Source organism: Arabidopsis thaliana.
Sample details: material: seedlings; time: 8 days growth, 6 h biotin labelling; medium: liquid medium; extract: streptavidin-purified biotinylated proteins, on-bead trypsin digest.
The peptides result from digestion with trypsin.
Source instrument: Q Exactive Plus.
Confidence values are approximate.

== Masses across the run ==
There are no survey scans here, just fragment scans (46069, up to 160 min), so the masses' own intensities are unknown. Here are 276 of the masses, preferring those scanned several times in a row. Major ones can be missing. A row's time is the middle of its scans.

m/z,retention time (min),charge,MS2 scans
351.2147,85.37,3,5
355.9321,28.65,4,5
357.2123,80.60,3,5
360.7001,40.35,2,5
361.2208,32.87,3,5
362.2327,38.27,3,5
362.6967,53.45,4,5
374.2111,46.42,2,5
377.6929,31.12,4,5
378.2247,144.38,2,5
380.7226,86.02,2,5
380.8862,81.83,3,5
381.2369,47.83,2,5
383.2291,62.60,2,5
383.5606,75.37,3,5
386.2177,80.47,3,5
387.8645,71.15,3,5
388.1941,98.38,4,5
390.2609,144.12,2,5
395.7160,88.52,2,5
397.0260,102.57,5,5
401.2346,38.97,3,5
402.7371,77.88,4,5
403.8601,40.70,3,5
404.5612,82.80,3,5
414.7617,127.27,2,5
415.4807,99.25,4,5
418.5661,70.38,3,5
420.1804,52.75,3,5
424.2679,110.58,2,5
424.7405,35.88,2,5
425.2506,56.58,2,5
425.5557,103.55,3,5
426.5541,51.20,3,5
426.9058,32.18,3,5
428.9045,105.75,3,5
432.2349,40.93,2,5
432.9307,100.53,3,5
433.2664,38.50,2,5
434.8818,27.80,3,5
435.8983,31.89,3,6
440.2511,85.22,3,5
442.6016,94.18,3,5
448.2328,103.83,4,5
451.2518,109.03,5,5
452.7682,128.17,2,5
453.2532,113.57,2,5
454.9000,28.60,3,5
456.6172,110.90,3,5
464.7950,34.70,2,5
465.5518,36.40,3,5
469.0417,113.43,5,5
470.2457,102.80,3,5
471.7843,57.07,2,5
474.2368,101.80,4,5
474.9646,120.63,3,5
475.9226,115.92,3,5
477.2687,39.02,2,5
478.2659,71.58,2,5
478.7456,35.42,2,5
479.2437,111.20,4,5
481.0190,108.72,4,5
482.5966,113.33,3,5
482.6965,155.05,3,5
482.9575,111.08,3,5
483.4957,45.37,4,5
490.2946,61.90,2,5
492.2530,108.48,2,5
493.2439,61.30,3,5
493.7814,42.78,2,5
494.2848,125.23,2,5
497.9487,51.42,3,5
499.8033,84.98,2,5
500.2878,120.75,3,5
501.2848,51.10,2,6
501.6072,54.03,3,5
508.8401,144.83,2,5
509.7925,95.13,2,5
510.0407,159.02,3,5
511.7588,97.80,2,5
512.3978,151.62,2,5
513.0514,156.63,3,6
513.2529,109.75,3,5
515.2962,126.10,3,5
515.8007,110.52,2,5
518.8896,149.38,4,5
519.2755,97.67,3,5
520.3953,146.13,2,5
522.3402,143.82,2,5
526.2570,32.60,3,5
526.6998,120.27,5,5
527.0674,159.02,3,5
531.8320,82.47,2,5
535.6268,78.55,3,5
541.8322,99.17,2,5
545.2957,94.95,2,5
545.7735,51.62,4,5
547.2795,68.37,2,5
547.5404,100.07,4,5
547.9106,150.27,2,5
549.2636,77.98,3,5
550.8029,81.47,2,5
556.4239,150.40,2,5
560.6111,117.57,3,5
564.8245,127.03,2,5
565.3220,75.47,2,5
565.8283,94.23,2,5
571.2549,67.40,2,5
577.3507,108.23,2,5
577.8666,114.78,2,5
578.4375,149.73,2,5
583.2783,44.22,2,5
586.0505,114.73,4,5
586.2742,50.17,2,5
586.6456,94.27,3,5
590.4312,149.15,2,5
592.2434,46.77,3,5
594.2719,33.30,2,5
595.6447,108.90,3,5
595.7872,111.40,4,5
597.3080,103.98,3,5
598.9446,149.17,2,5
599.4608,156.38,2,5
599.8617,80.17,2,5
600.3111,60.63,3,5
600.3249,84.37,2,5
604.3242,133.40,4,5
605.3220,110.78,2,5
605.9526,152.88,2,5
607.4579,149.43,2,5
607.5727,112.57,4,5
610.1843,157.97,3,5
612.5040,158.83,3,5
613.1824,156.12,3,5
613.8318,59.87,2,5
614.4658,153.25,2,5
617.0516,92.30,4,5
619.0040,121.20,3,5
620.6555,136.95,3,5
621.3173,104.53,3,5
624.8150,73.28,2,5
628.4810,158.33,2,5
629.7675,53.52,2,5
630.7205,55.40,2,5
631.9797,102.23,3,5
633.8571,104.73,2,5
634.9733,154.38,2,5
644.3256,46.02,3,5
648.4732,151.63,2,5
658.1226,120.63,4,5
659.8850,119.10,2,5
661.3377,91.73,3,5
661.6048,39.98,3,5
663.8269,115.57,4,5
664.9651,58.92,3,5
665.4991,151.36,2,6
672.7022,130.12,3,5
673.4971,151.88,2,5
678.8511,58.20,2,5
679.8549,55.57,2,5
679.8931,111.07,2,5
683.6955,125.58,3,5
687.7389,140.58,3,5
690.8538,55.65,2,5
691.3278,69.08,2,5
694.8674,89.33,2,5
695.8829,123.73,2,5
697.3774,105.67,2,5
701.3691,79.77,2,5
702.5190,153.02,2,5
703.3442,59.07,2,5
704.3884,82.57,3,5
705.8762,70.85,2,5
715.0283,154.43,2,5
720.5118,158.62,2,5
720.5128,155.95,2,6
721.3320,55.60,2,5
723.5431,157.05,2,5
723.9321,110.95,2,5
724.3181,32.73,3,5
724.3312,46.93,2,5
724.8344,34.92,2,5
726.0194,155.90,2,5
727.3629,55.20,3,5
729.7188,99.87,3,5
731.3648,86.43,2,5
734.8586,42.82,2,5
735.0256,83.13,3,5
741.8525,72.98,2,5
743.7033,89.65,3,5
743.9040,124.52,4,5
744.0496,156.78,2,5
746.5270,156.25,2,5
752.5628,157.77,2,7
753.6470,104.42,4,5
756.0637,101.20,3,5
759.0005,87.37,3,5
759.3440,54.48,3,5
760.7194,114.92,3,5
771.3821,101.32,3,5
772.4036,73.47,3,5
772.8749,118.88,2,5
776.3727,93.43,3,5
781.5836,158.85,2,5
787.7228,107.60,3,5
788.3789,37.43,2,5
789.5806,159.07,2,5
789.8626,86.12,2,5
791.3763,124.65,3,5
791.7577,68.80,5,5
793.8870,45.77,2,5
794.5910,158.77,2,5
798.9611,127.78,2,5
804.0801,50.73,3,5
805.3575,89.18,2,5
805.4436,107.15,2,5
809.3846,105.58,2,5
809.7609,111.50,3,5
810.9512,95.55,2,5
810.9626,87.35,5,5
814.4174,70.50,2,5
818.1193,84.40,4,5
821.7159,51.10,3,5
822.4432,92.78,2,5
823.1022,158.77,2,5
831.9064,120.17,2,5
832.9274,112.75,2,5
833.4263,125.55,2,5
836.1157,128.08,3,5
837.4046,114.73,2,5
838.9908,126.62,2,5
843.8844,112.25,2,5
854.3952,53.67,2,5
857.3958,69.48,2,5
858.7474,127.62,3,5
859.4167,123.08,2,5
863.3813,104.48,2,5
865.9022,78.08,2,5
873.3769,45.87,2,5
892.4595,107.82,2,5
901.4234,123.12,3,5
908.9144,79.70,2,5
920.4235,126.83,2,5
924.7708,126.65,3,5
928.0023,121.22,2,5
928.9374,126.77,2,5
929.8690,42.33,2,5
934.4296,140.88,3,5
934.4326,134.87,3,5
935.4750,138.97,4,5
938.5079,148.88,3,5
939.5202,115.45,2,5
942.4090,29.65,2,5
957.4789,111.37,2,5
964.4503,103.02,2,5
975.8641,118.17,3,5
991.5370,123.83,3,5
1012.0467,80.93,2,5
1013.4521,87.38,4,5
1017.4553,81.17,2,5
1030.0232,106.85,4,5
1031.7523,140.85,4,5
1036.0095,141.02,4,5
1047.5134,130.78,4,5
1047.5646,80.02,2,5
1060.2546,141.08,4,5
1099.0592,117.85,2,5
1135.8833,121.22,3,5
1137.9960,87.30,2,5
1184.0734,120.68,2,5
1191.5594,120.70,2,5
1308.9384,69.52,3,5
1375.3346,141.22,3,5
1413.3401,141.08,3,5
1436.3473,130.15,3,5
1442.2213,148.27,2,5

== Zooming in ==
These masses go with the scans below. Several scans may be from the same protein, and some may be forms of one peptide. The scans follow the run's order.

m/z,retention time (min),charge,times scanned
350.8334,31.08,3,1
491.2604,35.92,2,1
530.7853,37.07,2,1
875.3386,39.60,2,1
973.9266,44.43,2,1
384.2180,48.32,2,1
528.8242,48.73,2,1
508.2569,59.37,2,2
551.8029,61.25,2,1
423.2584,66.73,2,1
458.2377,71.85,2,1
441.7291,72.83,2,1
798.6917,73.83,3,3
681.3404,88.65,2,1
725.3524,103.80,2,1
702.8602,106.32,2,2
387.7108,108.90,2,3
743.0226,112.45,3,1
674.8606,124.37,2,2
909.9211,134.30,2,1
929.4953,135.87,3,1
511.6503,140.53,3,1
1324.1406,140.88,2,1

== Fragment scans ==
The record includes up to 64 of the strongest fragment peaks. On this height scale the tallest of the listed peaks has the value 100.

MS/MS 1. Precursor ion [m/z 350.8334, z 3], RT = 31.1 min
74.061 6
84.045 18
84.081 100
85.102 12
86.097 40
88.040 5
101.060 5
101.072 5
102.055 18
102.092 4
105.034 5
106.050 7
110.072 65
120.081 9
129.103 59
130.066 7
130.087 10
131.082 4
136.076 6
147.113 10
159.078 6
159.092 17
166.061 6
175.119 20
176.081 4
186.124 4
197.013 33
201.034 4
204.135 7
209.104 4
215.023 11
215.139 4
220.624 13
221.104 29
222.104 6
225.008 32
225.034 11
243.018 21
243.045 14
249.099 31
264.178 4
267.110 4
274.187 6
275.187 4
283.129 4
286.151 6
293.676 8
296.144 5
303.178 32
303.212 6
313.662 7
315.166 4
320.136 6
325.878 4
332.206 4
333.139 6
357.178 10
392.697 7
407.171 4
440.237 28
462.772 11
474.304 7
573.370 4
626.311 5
Proposed peptide: EHASWHQR
How sure: confident, 99%
Not ruled out: none close
From: Protein MODIFIER OF SNC1 1 (MOS1, Q9SB63)
Fragment matches: 84.05 [immonium E-H2O]; 101.07 [immonium Q]; 102.06 [a(1)]; 110.07 [immonium H]; 159.09 [immonium W]; 175.12 [y(1)]; 220.62 [y(3)²⁺]; 249.10 [b(2)-H2O]; 267.11 [b(2)]; 286.15 [y(2)-NH3]; 303.18 [y(2)]; 313.66 [y(4)²⁺]; 320.14 [b(3)-H2O]; 357.18 [y(5)²⁺]; 392.70 [y(6)²⁺]; 407.17 [b(4)-H2O]; 440.24 [y(3)]; 626.31 [y(4)]

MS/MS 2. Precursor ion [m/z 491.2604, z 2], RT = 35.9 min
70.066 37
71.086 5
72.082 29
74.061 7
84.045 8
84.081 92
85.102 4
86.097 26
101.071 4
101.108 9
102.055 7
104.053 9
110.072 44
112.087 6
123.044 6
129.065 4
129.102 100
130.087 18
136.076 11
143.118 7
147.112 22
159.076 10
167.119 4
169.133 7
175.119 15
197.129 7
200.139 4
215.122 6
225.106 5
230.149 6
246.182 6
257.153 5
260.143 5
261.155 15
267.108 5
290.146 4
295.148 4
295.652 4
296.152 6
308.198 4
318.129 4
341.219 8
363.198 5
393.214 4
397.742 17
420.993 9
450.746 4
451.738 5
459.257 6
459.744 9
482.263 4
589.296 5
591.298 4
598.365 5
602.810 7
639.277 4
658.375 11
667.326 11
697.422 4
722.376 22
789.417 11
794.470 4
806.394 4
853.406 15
Proposed peptide: KMSEIM(+15.99)VK
How sure: confident, 99%
Not ruled out: none close
From: Small ribosomal subunit protein eS1y (RPS3AB, Q42262)
Fragment matches: 72.08 [immonium V]; 84.05 [immonium E-H2O]; 84.08 [immonium K-NH3]; 86.10 [immonium L/I]; 101.11 [a(1)]; 102.06 [immonium E]; 104.05 [immonium M]; 129.10 [y(1)-H2O]; 130.09 [y(1)-NH3]; 147.11 [y(1)]; 246.18 [y(2)]; 260.14 [b(2)]; 393.21 [y(3)]; 459.26 [precursor-CH4SO²⁺]; 482.26 [precursor-H2O²⁺]; 589.30 [b(5)]; 658.38 [y(6)-CH4SO]; 722.38 [y(6)]; 789.42 [y(7)-CH4SO]; 853.41 [y(7)]

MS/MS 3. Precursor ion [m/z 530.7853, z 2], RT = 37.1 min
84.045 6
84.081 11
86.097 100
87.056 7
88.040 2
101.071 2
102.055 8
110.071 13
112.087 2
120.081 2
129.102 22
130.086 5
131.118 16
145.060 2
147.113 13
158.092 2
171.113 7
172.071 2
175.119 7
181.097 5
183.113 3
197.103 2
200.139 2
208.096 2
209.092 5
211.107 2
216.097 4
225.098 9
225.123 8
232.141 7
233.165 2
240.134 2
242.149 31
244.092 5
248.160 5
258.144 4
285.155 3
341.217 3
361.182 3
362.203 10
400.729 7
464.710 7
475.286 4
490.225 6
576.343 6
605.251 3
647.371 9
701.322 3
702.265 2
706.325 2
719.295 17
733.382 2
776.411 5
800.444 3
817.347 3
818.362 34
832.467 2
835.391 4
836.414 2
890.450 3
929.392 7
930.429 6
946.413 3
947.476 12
Proposed peptide: LGNEATISQK
How sure: confident, 99%
Not ruled out: none close
From: F17A17.37 protein (ATHA2-1, Q9SFB1)
Fragment matches: 84.05 [immonium E-H2O]; 84.08 [immonium K-NH3]; 86.10 [immonium L/I]; 87.06 [immonium N]; 101.07 [immonium Q]; 102.06 [immonium E]; 129.10 [y(1)-H2O]; 130.09 [y(1)-NH3]; 147.11 [y(1)]; 171.11 [b(2)]; 258.14 [y(2)-NH3]; 285.16 [b(3)]; 362.20 [y(3)]; 475.29 [y(4)]; 647.37 [y(6)]; 776.41 [y(7)]; 890.45 [y(8)]; 947.48 [y(9)]
Likely co-fragmented peptide: IQVNDEEGR (2+), giving 175.12 [y(1)]; 232.14 [y(2)]; 242.15 [b(2)]; 341.22 [b(3)]; 361.18 [y(3)]; 490.23 [y(4)]; 605.25 [y(5)]; 719.30 [y(6)]; 818.36 [y(7)]

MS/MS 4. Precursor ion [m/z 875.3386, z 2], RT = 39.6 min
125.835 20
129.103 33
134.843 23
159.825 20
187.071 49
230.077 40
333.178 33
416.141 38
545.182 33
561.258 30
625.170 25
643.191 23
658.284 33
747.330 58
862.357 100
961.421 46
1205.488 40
Proposed peptide: ADNDEDEVDGENNKDA
How sure: confident, 99%
Not ruled out: none close
From: Fimbrin-5 (FIM5, Q9FKI0)
Fragment matches: 187.07 [b(2)]; 230.08 [int. DN]; 333.18 [y(3)]; 416.14 [b(4)]; 545.18 [b(5)]; 561.26 [y(5)]; 643.19 [b(6)-NH3]; 747.33 [y(7)]; 862.36 [y(8)]; 961.42 [y(9)]; 1205.49 [y(11)]

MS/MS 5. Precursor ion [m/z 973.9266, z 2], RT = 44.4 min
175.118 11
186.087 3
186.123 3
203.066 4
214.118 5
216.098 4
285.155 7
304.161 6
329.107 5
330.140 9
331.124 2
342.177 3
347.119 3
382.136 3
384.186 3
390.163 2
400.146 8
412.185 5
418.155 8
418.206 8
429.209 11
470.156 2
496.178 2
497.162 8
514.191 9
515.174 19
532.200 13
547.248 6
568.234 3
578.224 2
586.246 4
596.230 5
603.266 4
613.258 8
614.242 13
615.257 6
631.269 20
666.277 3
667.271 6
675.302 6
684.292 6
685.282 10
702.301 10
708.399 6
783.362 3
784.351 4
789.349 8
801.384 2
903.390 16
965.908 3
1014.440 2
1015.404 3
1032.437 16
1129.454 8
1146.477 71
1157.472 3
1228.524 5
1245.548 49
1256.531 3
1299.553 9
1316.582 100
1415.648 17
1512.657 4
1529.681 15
Proposed peptide: SDSGANVAVNENNQENER
How sure: confident, 99%
Not ruled out: none close
From: Nuclear transport factor 2 (NTF2) family protein with RNA binding (RRM-RBD-RNP motifs) domain-containing protein (At3g25150, F4J8X6)
Fragment matches: 175.12 [y(1)]; 186.09 [int. AN]; 186.12 [int. NV-CO]; 203.07 [b(2)]; 214.12 [int. NV]; 216.10 [int. SGA]; 285.16 [int. ANV]; 304.16 [y(2)]; 329.11 [b(4)-H2O]; 330.14 [int. SGAN]; 331.12 [int. DSGA]; 342.18 [int. GANV]; 347.12 [b(4)]; 390.16 [a(5)]; 400.15 [b(5)-H2O]; 418.16 [b(5)]; 418.21 [y(3)]; 514.19 [b(6)-H2O]; 515.17 [b(6)-NH3]; 532.20 [b(6)]; 547.25 [y(4)]; 613.26 [b(7)-H2O]; 614.24 [b(7)-NH3]; 631.27 [b(7)]; 675.30 [y(5)]; 684.29 [b(8)-H2O]; 685.28 [b(8)-NH3]; 702.30 [b(8)]; 783.36 [b(9)-H2O]; 784.35 [b(9)-NH3]; 789.35 [y(6)]; 801.38 [b(9)]; 903.39 [y(7)]; 1015.40 [y(8)-NH3]; 1032.44 [y(8)]; 1129.45 [y(9)-NH3]; 1146.48 [y(9)]; 1228.52 [y(10)-NH3]; 1245.55 [y(10)]; 1299.55 [y(11)-NH3]; 1316.58 [y(11)]; 1415.65 [y(12)]; 1512.66 [y(13)-NH3]; 1529.68 [y(13)]

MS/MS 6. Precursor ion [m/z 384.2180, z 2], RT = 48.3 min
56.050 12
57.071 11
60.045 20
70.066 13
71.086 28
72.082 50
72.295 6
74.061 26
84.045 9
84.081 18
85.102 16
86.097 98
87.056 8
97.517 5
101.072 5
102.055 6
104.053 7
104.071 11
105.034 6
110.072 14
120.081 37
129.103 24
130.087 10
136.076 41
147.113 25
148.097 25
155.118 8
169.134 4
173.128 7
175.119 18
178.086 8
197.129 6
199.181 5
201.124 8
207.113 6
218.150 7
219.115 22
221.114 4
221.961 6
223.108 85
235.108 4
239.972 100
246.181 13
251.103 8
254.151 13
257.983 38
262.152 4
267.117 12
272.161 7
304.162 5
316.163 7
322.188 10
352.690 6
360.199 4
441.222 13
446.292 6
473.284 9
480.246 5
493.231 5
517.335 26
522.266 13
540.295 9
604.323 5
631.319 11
Proposed peptide: SYASIVK
How sure: possible, 60%
Not ruled out: none close
From: Nuclear transport factor 2 (NTF2) family protein with RNA binding (RRM-RBD-RNP motifs) domain-containing protein (At3g25150, F4J8X6), if the peptide is right
Fragment matches: 60.05 [a(1)]; 72.08 [immonium V]; 84.08 [immonium K-NH3]; 86.10 [immonium L/I]; 129.10 [y(1)-H2O]; 130.09 [y(1)-NH3]; 136.08 [immonium Y]; 147.11 [y(1)]; 223.11 [a(2)]; 246.18 [y(2)]; 251.10 [b(2)]; 254.15 [int. ASI-H2O]; 272.16 [int. ASI]; 517.34 [y(5)]

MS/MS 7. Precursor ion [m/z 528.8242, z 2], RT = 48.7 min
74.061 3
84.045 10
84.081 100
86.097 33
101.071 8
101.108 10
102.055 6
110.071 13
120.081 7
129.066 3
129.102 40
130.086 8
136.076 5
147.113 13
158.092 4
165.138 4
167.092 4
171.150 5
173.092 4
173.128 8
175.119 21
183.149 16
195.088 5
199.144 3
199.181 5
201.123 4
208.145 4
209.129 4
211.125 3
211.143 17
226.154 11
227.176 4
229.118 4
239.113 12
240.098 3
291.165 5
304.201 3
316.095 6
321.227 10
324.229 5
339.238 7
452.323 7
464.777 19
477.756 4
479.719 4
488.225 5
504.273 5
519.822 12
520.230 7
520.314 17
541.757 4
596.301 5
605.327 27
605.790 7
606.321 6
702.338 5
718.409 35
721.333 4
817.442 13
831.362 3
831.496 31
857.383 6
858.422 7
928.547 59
Proposed peptide: KPLITTVER
How sure: confident, 99%
Not ruled out: none close
From: Cullin-4 (CUL4, Q8LGH4)
Fragment matches: 74.06 [immonium T]; 84.05 [immonium E-H2O]; 84.08 [immonium K-NH3]; 86.10 [immonium L/I]; 101.11 [a(1)]; 102.06 [immonium E]; 158.09 [y(1)-NH3]; 173.13 [int. TV-CO]; 175.12 [y(1)]; 183.15 [int. PL-CO]; 199.18 [int. LI-CO]; 201.12 [int. TV]; 208.15 [b(2)-H2O]; 209.13 [b(2)-NH3]; 211.14 [int. PL]; 226.15 [b(2)]; 227.18 [int. LI]; 229.12 [int. VE]; 321.23 [b(3)-H2O]; 324.23 [int. PLI]; 339.24 [b(3)]; 452.32 [b(4)]; 464.78 [y(8)²⁺]; 504.27 [y(4)]; 519.82 [precursor-H2O²⁺]; 520.31 [precursor-NH3²⁺]; 605.33 [y(5)]; 718.41 [y(6)]; 831.50 [y(7)]; 928.55 [y(8)]

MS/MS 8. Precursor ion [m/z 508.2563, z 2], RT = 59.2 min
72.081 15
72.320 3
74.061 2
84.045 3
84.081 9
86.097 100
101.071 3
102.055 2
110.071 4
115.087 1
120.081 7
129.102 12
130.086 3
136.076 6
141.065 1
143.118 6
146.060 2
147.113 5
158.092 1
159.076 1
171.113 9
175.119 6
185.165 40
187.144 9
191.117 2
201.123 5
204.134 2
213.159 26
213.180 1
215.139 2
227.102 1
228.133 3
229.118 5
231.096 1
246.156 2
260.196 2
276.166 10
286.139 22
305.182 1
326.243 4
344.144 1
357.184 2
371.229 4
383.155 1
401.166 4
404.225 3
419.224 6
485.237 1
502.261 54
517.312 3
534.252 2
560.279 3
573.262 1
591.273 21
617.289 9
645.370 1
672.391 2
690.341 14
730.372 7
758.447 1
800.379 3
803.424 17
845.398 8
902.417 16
Proposed peptide: LGDLDPETR
How sure: confident, 99%
Not ruled out: none close
From: Protein BOBBER 1 (BOB1, Q9LV09) (or a close relative)
Fragment matches: 74.06 [immonium T]; 84.05 [immonium E-H2O]; 86.10 [immonium L/I]; 102.06 [immonium E]; 143.12 [a(2)]; 158.09 [y(1)-NH3]; 171.11 [b(2)]; 175.12 [y(1)]; 201.12 [int. DL-CO]; 227.10 [int. PE]; 229.12 [int. DL]; 231.10 [int. ET]; 276.17 [y(2)]; 286.14 [b(3)]; 344.14 [int. DLD]; 401.17 [int. GDLD]; 485.24 [y(4)-NH3]; 502.26 [y(4)]; 617.29 [y(5)]; 730.37 [y(6)]; 845.40 [y(7)]; 902.42 [y(8)]

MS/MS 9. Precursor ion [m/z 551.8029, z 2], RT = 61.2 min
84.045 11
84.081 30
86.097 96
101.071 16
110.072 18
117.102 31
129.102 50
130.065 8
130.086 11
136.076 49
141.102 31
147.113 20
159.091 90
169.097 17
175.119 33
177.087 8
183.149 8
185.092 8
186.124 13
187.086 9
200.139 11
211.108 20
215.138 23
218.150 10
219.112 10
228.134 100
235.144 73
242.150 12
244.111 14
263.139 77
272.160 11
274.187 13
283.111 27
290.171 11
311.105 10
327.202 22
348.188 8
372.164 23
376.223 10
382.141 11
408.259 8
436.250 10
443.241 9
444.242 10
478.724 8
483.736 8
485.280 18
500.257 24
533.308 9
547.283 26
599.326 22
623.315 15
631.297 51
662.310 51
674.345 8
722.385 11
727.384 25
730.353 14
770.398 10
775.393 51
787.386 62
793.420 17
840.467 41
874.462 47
Proposed peptide: YVIQNPNVR
How sure: confident, 99%
Not ruled out: none close
From: Cullin-4 (CUL4, Q8LGH4)
Fragment matches: 84.05 [immonium Q-NH3]; 86.10 [immonium L/I]; 101.07 [immonium Q]; 136.08 [immonium Y]; 175.12 [y(1)]; 235.14 [a(2)]; 263.14 [b(2)]; 274.19 [y(2)]; 376.22 [b(3)]; 485.28 [y(4)]; 599.33 [y(5)]; 727.38 [y(6)]; 840.47 [y(7)]

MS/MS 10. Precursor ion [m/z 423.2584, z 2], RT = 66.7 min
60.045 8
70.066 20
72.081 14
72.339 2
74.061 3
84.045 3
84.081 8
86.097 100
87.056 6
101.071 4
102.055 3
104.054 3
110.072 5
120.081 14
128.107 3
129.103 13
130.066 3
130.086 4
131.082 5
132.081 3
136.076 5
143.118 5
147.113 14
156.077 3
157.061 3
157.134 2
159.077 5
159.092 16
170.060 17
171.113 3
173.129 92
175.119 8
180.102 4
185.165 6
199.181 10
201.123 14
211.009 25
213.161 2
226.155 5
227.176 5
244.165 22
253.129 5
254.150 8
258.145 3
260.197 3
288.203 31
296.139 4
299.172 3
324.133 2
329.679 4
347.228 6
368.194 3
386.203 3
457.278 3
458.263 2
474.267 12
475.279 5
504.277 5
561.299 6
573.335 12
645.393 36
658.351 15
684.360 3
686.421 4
Proposed peptide: SIGIQSLK
How sure: confident, 99%
Not ruled out: none close
From: Phosphomannomutase (PMM, O80840)
Fragment matches: 60.05 [a(1)]; 84.05 [immonium Q-NH3]; 84.08 [immonium K-NH3]; 86.10 [immonium L/I]; 101.07 [immonium Q]; 129.10 [y(1)-H2O]; 130.09 [y(1)-NH3]; 143.12 [int. IG-CO]; 147.11 [y(1)]; 171.11 [int. IG]; 173.13 [a(2)]; 201.12 [b(2)]; 258.15 [b(3)]; 260.20 [y(2)]; 299.17 [int. GIQ]; 347.23 [y(3)]; 386.20 [int. GIQS]; 457.28 [y(4)-H2O]; 458.26 [y(4)-NH3]; 645.39 [y(6)]

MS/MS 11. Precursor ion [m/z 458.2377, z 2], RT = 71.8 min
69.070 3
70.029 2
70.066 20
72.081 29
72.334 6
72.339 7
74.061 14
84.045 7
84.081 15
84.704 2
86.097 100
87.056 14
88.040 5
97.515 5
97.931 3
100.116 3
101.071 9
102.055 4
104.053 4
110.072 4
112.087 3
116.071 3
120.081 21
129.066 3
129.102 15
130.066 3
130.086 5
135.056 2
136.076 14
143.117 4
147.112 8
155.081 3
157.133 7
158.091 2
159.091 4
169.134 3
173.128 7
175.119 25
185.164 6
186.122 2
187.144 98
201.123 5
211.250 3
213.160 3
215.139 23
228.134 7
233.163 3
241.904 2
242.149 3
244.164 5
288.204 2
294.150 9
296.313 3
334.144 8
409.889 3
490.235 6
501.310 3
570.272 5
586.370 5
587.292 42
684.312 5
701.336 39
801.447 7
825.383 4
Proposed peptide: TLNPWER
How sure: probable, 95%
Not ruled out: none close
From: Fimbrin-5 (FIM5, Q9FKI0)
Fragment matches: 70.07 [immonium P]; 74.06 [a(1)]; 84.05 [immonium E-H2O]; 86.10 [immonium L/I]; 87.06 [immonium N]; 102.06 [immonium E]; 112.09 [immonium R-NH3]; 158.09 [y(1)-NH3]; 159.09 [immonium W]; 175.12 [y(1)]; 187.14 [a(2)]; 215.14 [b(2)]; 228.13 [int. LN]; 294.15 [y(4)²⁺]; 490.24 [y(3)]; 587.29 [y(4)]; 684.31 [y(5)-NH3]; 701.34 [y(5)]

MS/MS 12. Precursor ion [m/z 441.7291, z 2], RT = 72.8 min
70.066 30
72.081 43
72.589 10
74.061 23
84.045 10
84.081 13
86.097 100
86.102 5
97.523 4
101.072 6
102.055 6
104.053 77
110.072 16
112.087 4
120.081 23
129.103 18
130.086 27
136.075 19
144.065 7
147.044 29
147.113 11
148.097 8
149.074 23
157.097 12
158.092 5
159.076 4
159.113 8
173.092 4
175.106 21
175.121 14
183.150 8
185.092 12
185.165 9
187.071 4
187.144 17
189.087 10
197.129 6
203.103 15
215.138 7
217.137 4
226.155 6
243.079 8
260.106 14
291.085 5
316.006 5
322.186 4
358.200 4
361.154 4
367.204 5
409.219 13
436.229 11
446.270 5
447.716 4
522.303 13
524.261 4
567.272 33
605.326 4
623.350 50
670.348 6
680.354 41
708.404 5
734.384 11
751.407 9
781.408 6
Proposed peptide: MQTLFSR
How sure: confident, 99%
Not ruled out: none close
From: Cullin-4 (CUL4, Q8LGH4)
Fragment matches: 74.06 [immonium T]; 84.05 [immonium Q-NH3]; 86.10 [immonium L/I]; 101.07 [immonium Q]; 104.05 [immonium M]; 112.09 [immonium R-NH3]; 120.08 [immonium F]; 158.09 [y(1)-NH3]; 175.12 [y(1)]; 243.08 [b(2)-NH3]; 260.11 [b(2)]; 361.15 [b(3)]; 367.20 [y(6)-H2O²⁺]; 409.22 [y(3)]; 522.30 [y(4)]; 623.35 [y(5)]; 734.38 [y(6)-NH3]; 751.41 [y(6)]

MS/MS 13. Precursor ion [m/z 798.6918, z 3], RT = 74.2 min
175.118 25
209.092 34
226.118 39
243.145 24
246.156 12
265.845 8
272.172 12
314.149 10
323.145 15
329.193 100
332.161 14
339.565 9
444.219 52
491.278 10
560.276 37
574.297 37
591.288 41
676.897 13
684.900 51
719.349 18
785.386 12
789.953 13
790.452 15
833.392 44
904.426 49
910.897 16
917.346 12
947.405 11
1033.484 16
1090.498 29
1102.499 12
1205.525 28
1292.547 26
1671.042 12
Proposed peptide: no confident match

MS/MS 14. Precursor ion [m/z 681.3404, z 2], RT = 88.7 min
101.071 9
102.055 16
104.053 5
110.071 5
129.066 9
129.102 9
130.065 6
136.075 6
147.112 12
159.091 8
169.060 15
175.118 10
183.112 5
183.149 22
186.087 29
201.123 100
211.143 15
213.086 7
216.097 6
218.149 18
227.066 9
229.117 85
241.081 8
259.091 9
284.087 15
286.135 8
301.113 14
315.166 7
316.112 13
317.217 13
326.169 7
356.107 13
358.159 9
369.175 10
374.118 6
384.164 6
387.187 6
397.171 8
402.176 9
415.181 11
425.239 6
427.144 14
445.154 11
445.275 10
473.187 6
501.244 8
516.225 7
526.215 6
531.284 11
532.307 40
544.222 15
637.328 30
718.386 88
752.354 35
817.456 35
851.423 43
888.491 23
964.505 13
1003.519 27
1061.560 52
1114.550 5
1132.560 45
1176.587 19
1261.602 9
Proposed peptide: GQDPIVDGELYR
How sure: confident, 99%
Not ruled out: none close
From: Protein BOBBER 1 (BOB1, Q9LV09)
Fragment matches: 101.07 [immonium Q]; 102.06 [immonium E]; 136.08 [immonium Y]; 169.06 [b(2)-NH3]; 175.12 [y(1)]; 186.09 [b(2)]; 284.09 [b(3)-NH3]; 301.11 [b(3)]; 326.17 [int. DPI]; 415.18 [int. DGEL]; 425.24 [int. DPIV]; 531.28 [y(9)²⁺]; 637.33 [y(5)]; 752.35 [y(6)]; 851.42 [y(7)]; 964.51 [y(8)]; 1061.56 [y(9)]; 1176.59 [y(10)]

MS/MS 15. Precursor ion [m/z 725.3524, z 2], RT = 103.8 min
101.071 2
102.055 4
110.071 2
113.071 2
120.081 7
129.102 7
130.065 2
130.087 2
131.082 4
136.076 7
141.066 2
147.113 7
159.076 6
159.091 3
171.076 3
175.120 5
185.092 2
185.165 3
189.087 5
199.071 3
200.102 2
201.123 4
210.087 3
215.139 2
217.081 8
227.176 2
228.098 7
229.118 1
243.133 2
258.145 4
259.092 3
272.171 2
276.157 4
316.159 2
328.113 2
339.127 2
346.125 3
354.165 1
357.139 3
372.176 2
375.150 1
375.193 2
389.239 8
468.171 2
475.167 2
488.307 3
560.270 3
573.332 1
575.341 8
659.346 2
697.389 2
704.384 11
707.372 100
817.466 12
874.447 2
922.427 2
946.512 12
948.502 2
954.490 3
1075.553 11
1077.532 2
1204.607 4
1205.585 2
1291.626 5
Proposed peptide: GTSEEELESVLEK
How sure: confident, 99%
Not ruled out: none close
From: Cullin-4 (CUL4, Q8LGH4)
Fragment matches: 102.06 [immonium E]; 129.10 [y(1)-H2O]; 130.09 [y(1)-NH3]; 131.08 [a(2)]; 141.07 [b(2)-H2O]; 147.11 [y(1)]; 159.08 [b(2)]; 228.10 [b(3)-H2O]; 258.15 [y(2)-H2O]; 276.16 [y(2)]; 328.11 [int. SEE-H2O]; 346.13 [int. SEE]; 354.17 [int. EEL-H2O]; 357.14 [b(4)-H2O]; 372.18 [int. EEL]; 375.15 [b(4)]; 389.24 [y(3)]; 475.17 [int. SEEE]; 488.31 [y(4)]; 575.34 [y(5)]; 704.38 [y(6)]; 817.47 [y(7)]; 946.51 [y(8)]; 1075.55 [y(9)]; 1204.61 [y(10)]; 1291.63 [y(11)]

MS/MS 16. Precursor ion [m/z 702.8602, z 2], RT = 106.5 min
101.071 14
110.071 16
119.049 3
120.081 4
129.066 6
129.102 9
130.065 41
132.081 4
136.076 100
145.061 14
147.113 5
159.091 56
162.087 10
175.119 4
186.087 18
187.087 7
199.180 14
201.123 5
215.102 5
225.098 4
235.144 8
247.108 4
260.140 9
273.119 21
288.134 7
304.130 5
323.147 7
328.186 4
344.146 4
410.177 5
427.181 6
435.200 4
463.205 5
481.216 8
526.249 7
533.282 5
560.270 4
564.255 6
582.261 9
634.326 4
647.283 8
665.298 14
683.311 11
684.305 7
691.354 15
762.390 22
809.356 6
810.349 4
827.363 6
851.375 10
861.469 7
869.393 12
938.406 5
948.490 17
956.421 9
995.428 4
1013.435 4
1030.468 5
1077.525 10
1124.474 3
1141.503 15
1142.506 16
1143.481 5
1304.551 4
Proposed peptide: VDIESVAGTGPFGR
How sure: confident, 99%
Not ruled out: none close
From: Dihydrolipoyllysine-residue acetyltransferase component 4 of pyruvate dehydrogenase complex, chloroplastic (LTA2, Q9SQI8)
Fragment matches: 120.08 [immonium F]; 175.12 [y(1)]; 215.10 [b(2)]; 328.19 [b(3)]; 526.25 [b(5)-H2O]; 533.28 [y(5)]; 634.33 [y(6)]; 691.35 [y(7)]; 762.39 [y(8)]; 861.47 [y(9)]; 948.49 [y(10)]; 1077.53 [y(11)]

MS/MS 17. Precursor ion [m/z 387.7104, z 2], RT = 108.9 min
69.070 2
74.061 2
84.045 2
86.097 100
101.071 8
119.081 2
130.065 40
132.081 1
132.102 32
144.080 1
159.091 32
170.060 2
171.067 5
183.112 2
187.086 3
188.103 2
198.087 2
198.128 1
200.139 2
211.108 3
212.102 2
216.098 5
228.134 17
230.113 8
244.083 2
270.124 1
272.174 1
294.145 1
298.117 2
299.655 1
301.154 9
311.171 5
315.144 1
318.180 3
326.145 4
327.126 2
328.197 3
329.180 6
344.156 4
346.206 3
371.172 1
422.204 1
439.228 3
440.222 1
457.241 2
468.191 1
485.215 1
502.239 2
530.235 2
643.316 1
Proposed peptide: ASNAIWL
How sure: unlikely, 25%
Not ruled out: none close
From: Putative glutaredoxin-C12 (GRXC12, O82254), if the peptide is right
Fragment matches: 86.10 [immonium L/I]; 132.10 [y(1)]; 159.09 [immonium W]; 318.18 [y(2)]; 326.15 [b(4)-H2O]; 327.13 [b(4)-NH3]; 344.16 [b(4)]; 439.23 [b(5)-H2O]; 457.24 [b(5)]; 643.32 [b(6)]

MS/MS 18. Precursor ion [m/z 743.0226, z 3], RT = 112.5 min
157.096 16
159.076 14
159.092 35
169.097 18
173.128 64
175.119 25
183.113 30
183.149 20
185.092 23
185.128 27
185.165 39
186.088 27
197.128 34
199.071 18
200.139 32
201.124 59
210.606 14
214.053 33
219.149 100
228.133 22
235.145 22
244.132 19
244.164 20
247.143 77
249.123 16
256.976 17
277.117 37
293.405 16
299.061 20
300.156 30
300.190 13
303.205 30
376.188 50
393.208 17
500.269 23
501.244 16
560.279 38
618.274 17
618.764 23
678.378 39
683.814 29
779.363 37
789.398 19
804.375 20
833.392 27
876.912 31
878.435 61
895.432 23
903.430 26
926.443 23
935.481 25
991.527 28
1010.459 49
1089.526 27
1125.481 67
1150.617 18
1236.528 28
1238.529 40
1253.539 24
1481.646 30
Proposed peptide: VFEVSLADLQN(+0.98)DEDNAYRK
How sure: confident, 98%
Not ruled out: none close
From: Small ribosomal subunit protein eS1y (RPS3AB, Q42262)
Fragment matches: 219.15 [a(2)]; 247.14 [b(2)]; 300.16 [int. LAD]; 376.19 [b(3)]; 618.27 [y(10)-H2O²⁺]; 618.76 [y(10)-NH3²⁺]; 683.81 [y(11)²⁺]; 833.39 [y(14)²⁺]; 876.91 [y(15)²⁺]; 895.43 [y(7)]; 926.44 [y(16)²⁺]; 1010.46 [y(8)]; 1125.48 [y(9)]; 1236.53 [y(10)-NH3]; 1253.54 [y(10)]; 1481.65 [y(12)]

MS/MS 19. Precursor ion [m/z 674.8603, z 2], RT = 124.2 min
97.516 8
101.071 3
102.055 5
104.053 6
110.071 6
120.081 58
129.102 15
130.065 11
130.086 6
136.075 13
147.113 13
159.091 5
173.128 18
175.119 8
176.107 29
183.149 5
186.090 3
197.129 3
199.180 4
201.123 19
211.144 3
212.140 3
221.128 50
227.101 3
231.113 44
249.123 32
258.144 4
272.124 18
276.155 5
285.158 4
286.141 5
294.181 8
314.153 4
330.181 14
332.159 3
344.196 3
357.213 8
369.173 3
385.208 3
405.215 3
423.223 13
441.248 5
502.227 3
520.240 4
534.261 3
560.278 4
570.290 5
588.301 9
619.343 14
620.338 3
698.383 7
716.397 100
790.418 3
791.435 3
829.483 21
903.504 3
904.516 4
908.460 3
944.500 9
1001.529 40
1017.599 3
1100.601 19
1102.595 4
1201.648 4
Proposed peptide: FTVGDLPPVFEK
How sure: confident, 99%
Not ruled out: none close
From: Fimbrin-5 (FIM5, Q9FKI0)
Fragment matches: 102.06 [immonium E]; 120.08 [immonium F]; 129.10 [y(1)-H2O]; 130.09 [y(1)-NH3]; 147.11 [y(1)]; 173.13 [int. TV-CO]; 183.15 [int. LP-CO]; 197.13 [int. PV]; 201.12 [int. TV]; 211.14 [int. LP]; 221.13 [a(2)]; 231.11 [b(2)-H2O]; 249.12 [b(2)]; 258.14 [y(2)-H2O]; 272.12 [int. VGD]; 276.16 [y(2)]; 286.14 [int. GDL]; 294.18 [int. PPV]; 330.18 [b(3)-H2O]; 344.20 [int. PVF]; 385.21 [int. VGDL]; 405.22 [b(4)]; 423.22 [y(3)]; 441.25 [int. PPVF]; 502.23 [b(5)-H2O]; 520.24 [b(5)]; 570.29 [int. PPVFE]; 619.34 [y(5)]; 698.38 [y(6)-H2O]; 716.40 [y(6)]; 829.48 [y(7)]; 944.50 [y(8)]; 1001.53 [y(9)]; 1100.60 [y(10)]; 1201.65 [y(11)]

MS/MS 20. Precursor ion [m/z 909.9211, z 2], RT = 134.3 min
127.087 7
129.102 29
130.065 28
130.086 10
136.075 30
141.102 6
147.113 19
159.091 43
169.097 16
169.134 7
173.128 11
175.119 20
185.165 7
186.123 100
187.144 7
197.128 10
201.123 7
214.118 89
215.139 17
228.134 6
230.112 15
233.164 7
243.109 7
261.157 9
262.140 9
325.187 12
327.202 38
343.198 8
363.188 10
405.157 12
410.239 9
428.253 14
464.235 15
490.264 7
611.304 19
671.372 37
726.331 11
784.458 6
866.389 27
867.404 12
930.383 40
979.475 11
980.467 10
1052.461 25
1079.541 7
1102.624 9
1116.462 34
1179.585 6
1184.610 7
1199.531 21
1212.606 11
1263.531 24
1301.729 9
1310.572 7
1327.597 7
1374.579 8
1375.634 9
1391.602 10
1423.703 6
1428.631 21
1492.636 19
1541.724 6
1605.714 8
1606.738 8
Proposed peptide: NVLTQFWGM(+15.99)DFTTDK
How sure: confident, 99%
Not ruled out: none close
From: Small ribosomal subunit protein eS1y (RPS3AB, Q42262)
Fragment matches: 129.10 [y(1)-H2O]; 130.09 [y(1)-NH3]; 147.11 [y(1)]; 159.09 [immonium W]; 186.12 [a(2)]; 187.14 [int. LT-CO]; 197.13 [int. LT-H2O]; 214.12 [b(2)]; 215.14 [int. LT]; 230.11 [int. TQ]; 262.14 [y(2)]; 325.19 [int. LTQ-H2O]; 327.20 [b(3)]; 343.20 [int. LTQ]; 363.19 [y(3)]; 410.24 [b(4)-H2O]; 428.25 [b(4)]; 464.24 [y(4)]; 490.26 [int. LTQF]; 611.30 [y(5)]; 726.33 [y(6)]; 866.39 [y(8)-CH4SO]; 930.38 [y(8)]; 1052.46 [y(9)-CH4SO]; 1116.46 [y(9)]; 1199.53 [y(10)-CH4SO]; 1263.53 [y(10)]; 1327.60 [y(11)-CH4SO]; 1374.58 [y(11)-NH3]; 1391.60 [y(11)]; 1492.64 [y(12)]; 1541.72 [y(13)-CH4SO]; 1605.71 [y(13)]

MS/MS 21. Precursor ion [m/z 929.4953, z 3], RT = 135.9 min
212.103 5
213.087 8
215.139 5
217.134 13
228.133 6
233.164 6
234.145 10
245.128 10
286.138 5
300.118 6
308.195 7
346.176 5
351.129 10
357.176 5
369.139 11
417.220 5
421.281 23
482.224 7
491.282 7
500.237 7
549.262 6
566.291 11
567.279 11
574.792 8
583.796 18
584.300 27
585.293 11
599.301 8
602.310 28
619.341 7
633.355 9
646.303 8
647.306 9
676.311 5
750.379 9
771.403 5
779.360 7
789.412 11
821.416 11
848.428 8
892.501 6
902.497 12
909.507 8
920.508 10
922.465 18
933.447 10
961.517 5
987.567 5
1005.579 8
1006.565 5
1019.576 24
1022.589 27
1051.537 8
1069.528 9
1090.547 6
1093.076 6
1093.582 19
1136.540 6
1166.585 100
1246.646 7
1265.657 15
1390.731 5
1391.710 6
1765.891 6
Proposed peptide: ATTTNLPPLLPDSSIVPFTAMQSAVSK
How sure: probable, 90%
Not ruled out: none close
From: Dihydrolipoyllysine-residue acetyltransferase component 4 of pyruvate dehydrogenase complex, chloroplastic (LTA2, Q9SQI8)
Fragment matches: 213.09 [int. PD]; 217.13 [int. PF-CO]; 228.13 [int. NL]; 234.15 [y(2)]; 245.13 [int. PF]; 300.12 [int. PDS]; 308.20 [int. LPP]; 346.18 [int. PFT]; 357.18 [b(4)-H2O]; 421.28 [int. LPPL]; 491.28 [y(5)]; 500.24 [int. PDSSI]; 574.79 [y(11)-H2O²⁺]; 583.80 [y(11)²⁺]; 584.30 [b(6)-H2O]; 585.29 [b(6)-NH3]; 599.30 [int. PDSSIV]; 602.31 [b(6)]; 619.34 [y(6)]; 633.36 [int. PPLLPD]; 676.31 [int. PFTAMQ]; 750.38 [y(7)]; 821.42 [y(8)]; 909.51 [b(9)]; 922.47 [y(9)]; 1022.59 [b(10)]; 1069.53 [y(10)]; 1093.08 [y(21)²⁺]; 1166.59 [y(11)]; 1265.66 [y(12)]; 1390.73 [b(14)-H2O]; 1391.71 [b(14)-NH3]

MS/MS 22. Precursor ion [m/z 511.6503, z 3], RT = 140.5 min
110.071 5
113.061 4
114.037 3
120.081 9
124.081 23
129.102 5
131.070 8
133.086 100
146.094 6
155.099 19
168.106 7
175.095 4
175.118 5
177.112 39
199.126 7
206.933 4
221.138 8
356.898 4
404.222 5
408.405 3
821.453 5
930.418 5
Proposed peptide: not identified

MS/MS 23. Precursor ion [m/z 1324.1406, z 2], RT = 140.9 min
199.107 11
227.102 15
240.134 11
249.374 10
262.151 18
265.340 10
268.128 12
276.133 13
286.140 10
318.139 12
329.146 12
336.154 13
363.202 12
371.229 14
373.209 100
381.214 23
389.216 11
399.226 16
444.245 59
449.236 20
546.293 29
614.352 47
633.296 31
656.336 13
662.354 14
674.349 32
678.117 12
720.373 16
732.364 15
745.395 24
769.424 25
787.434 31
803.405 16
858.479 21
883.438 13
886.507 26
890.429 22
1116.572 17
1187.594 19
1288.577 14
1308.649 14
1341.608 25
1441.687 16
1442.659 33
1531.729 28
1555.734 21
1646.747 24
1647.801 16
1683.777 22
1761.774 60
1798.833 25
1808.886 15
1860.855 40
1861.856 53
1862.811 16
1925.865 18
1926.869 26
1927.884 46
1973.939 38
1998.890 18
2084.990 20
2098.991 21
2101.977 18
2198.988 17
Proposed peptide: TPSLFQLVDDTQDAEELMGLAPEK
How sure: confident, 99%
Not ruled out: none close
From: Fimbrin-5 (FIM5, Q9FKI0)
Fragment matches: 199.11 [b(2)]; 227.10 [int. PE]; 268.13 [b(3)-H2O]; 276.13 [int. FQ]; 286.14 [b(3)]; 371.23 [a(4)]; 373.21 [y(3)]; 381.21 [b(4)-H2O]; 389.22 [int. LFQ]; 399.23 [b(4)]; 444.25 [y(4)]; 546.29 [b(5)]; 614.35 [y(6)]; 656.34 [b(6)-H2O]; 674.35 [b(6)]; 745.40 [y(7)]; 769.42 [b(7)-H2O]; 787.43 [b(7)]; 858.48 [y(8)]; 886.51 [b(8)]; 1116.57 [b(10)]; 1187.59 [y(11)]; 1442.66 [b(13)-H2O]; 1531.73 [b(14)]; 1646.75 [y(15)]; 1761.77 [y(16)]; 1860.86 [y(17)]; 1861.86 [y(17) iso1]; 1973.94 [y(18)]; 2084.99 [y(19)-NH3]; 2101.98 [y(19)]

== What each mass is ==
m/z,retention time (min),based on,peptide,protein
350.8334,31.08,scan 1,EHASWHQR,MOS1
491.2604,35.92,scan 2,KMSEIM(+15.99)VK,RPS3AB
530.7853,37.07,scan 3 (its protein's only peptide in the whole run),LGNEATISQK,ATHA2-1 (rests on one peptide)
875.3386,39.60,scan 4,ADNDEDEVDGENNKDA,FIM5
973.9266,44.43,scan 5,SDSGANVAVNENNQENER,Nuclear transport factor 2 (NTF2) family protein with RNA binding (RRM-RBD-RNP motifs) domain-containing protein (F4J8X6)
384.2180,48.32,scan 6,SYASIVK (uncertain),"Nuclear transport factor 2 (NTF2) family protein with RNA binding (RRM-RBD-RNP motifs) domain-containing protein (F4J8X6), if the peptide is right"
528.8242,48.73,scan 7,KPLITTVER,CUL4
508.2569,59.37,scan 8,LGDLDPETR,BOB1 (or a close relative)
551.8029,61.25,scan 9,YVIQNPNVR,CUL4
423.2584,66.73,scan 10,SIGIQSLK,PMM
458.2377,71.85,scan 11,TLNPWER,FIM5
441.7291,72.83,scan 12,MQTLFSR,CUL4
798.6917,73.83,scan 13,no label,-
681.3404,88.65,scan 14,GQDPIVDGELYR,BOB1
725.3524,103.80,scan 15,GTSEEELESVLEK,CUL4
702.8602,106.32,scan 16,VDIESVAGTGPFGR,LTA2
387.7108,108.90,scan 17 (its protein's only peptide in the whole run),ASNAIWL (only a guess),"GRXC12, if the peptide is right (rests on one peptide)"
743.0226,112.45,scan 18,VFEVSLADLQN(+0.98)DEDNAYRK,RPS3AB
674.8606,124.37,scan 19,FTVGDLPPVFEK,FIM5
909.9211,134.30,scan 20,NVLTQFWGM(+15.99)DFTTDK,RPS3AB
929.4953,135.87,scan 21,ATTTNLPPLLPDSSIVPFTAMQSAVSK,LTA2
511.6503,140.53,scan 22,no label,-
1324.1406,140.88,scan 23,TPSLFQLVDDTQDAEELMGLAPEK,FIM5

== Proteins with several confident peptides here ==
- Scans 2, 18 and 20: 3 peptides of Small ribosomal subunit protein eS1y (RPS3AB, Q42262). These scans cover residues 65-83, 95-109 and 167-174 of its 262 residues.
- Scans 4, 11, 19 and 23: 4 peptides of Fimbrin-5 (FIM5, Q9FKI0). These scans cover residues 40-51, 187-193, 248-271 and 672-687 of its 687 residues.
- Scans 7, 9, 12 and 15: 4 peptides of Cullin-4 (CUL4, Q8LGH4). These scans cover residues 193-201, 317-325, 355-361 and 455-467 of its 792 residues.
- Scans 8 and 14: 2 peptides of Protein BOBBER 1 (BOB1, Q9LV09). These scans cover residues 186-197 and 249-257 of its 304 residues. 1 of the peptides could also come from a close relative.
- Scans 16 and 21: 2 peptides of Dihydrolipoyllysine-residue acetyltransferase component 4 of pyruvate dehydrogenase complex, chloroplastic (LTA2, Q9SQI8). These scans cover residues 201-214 and 247-273 of its 480 residues.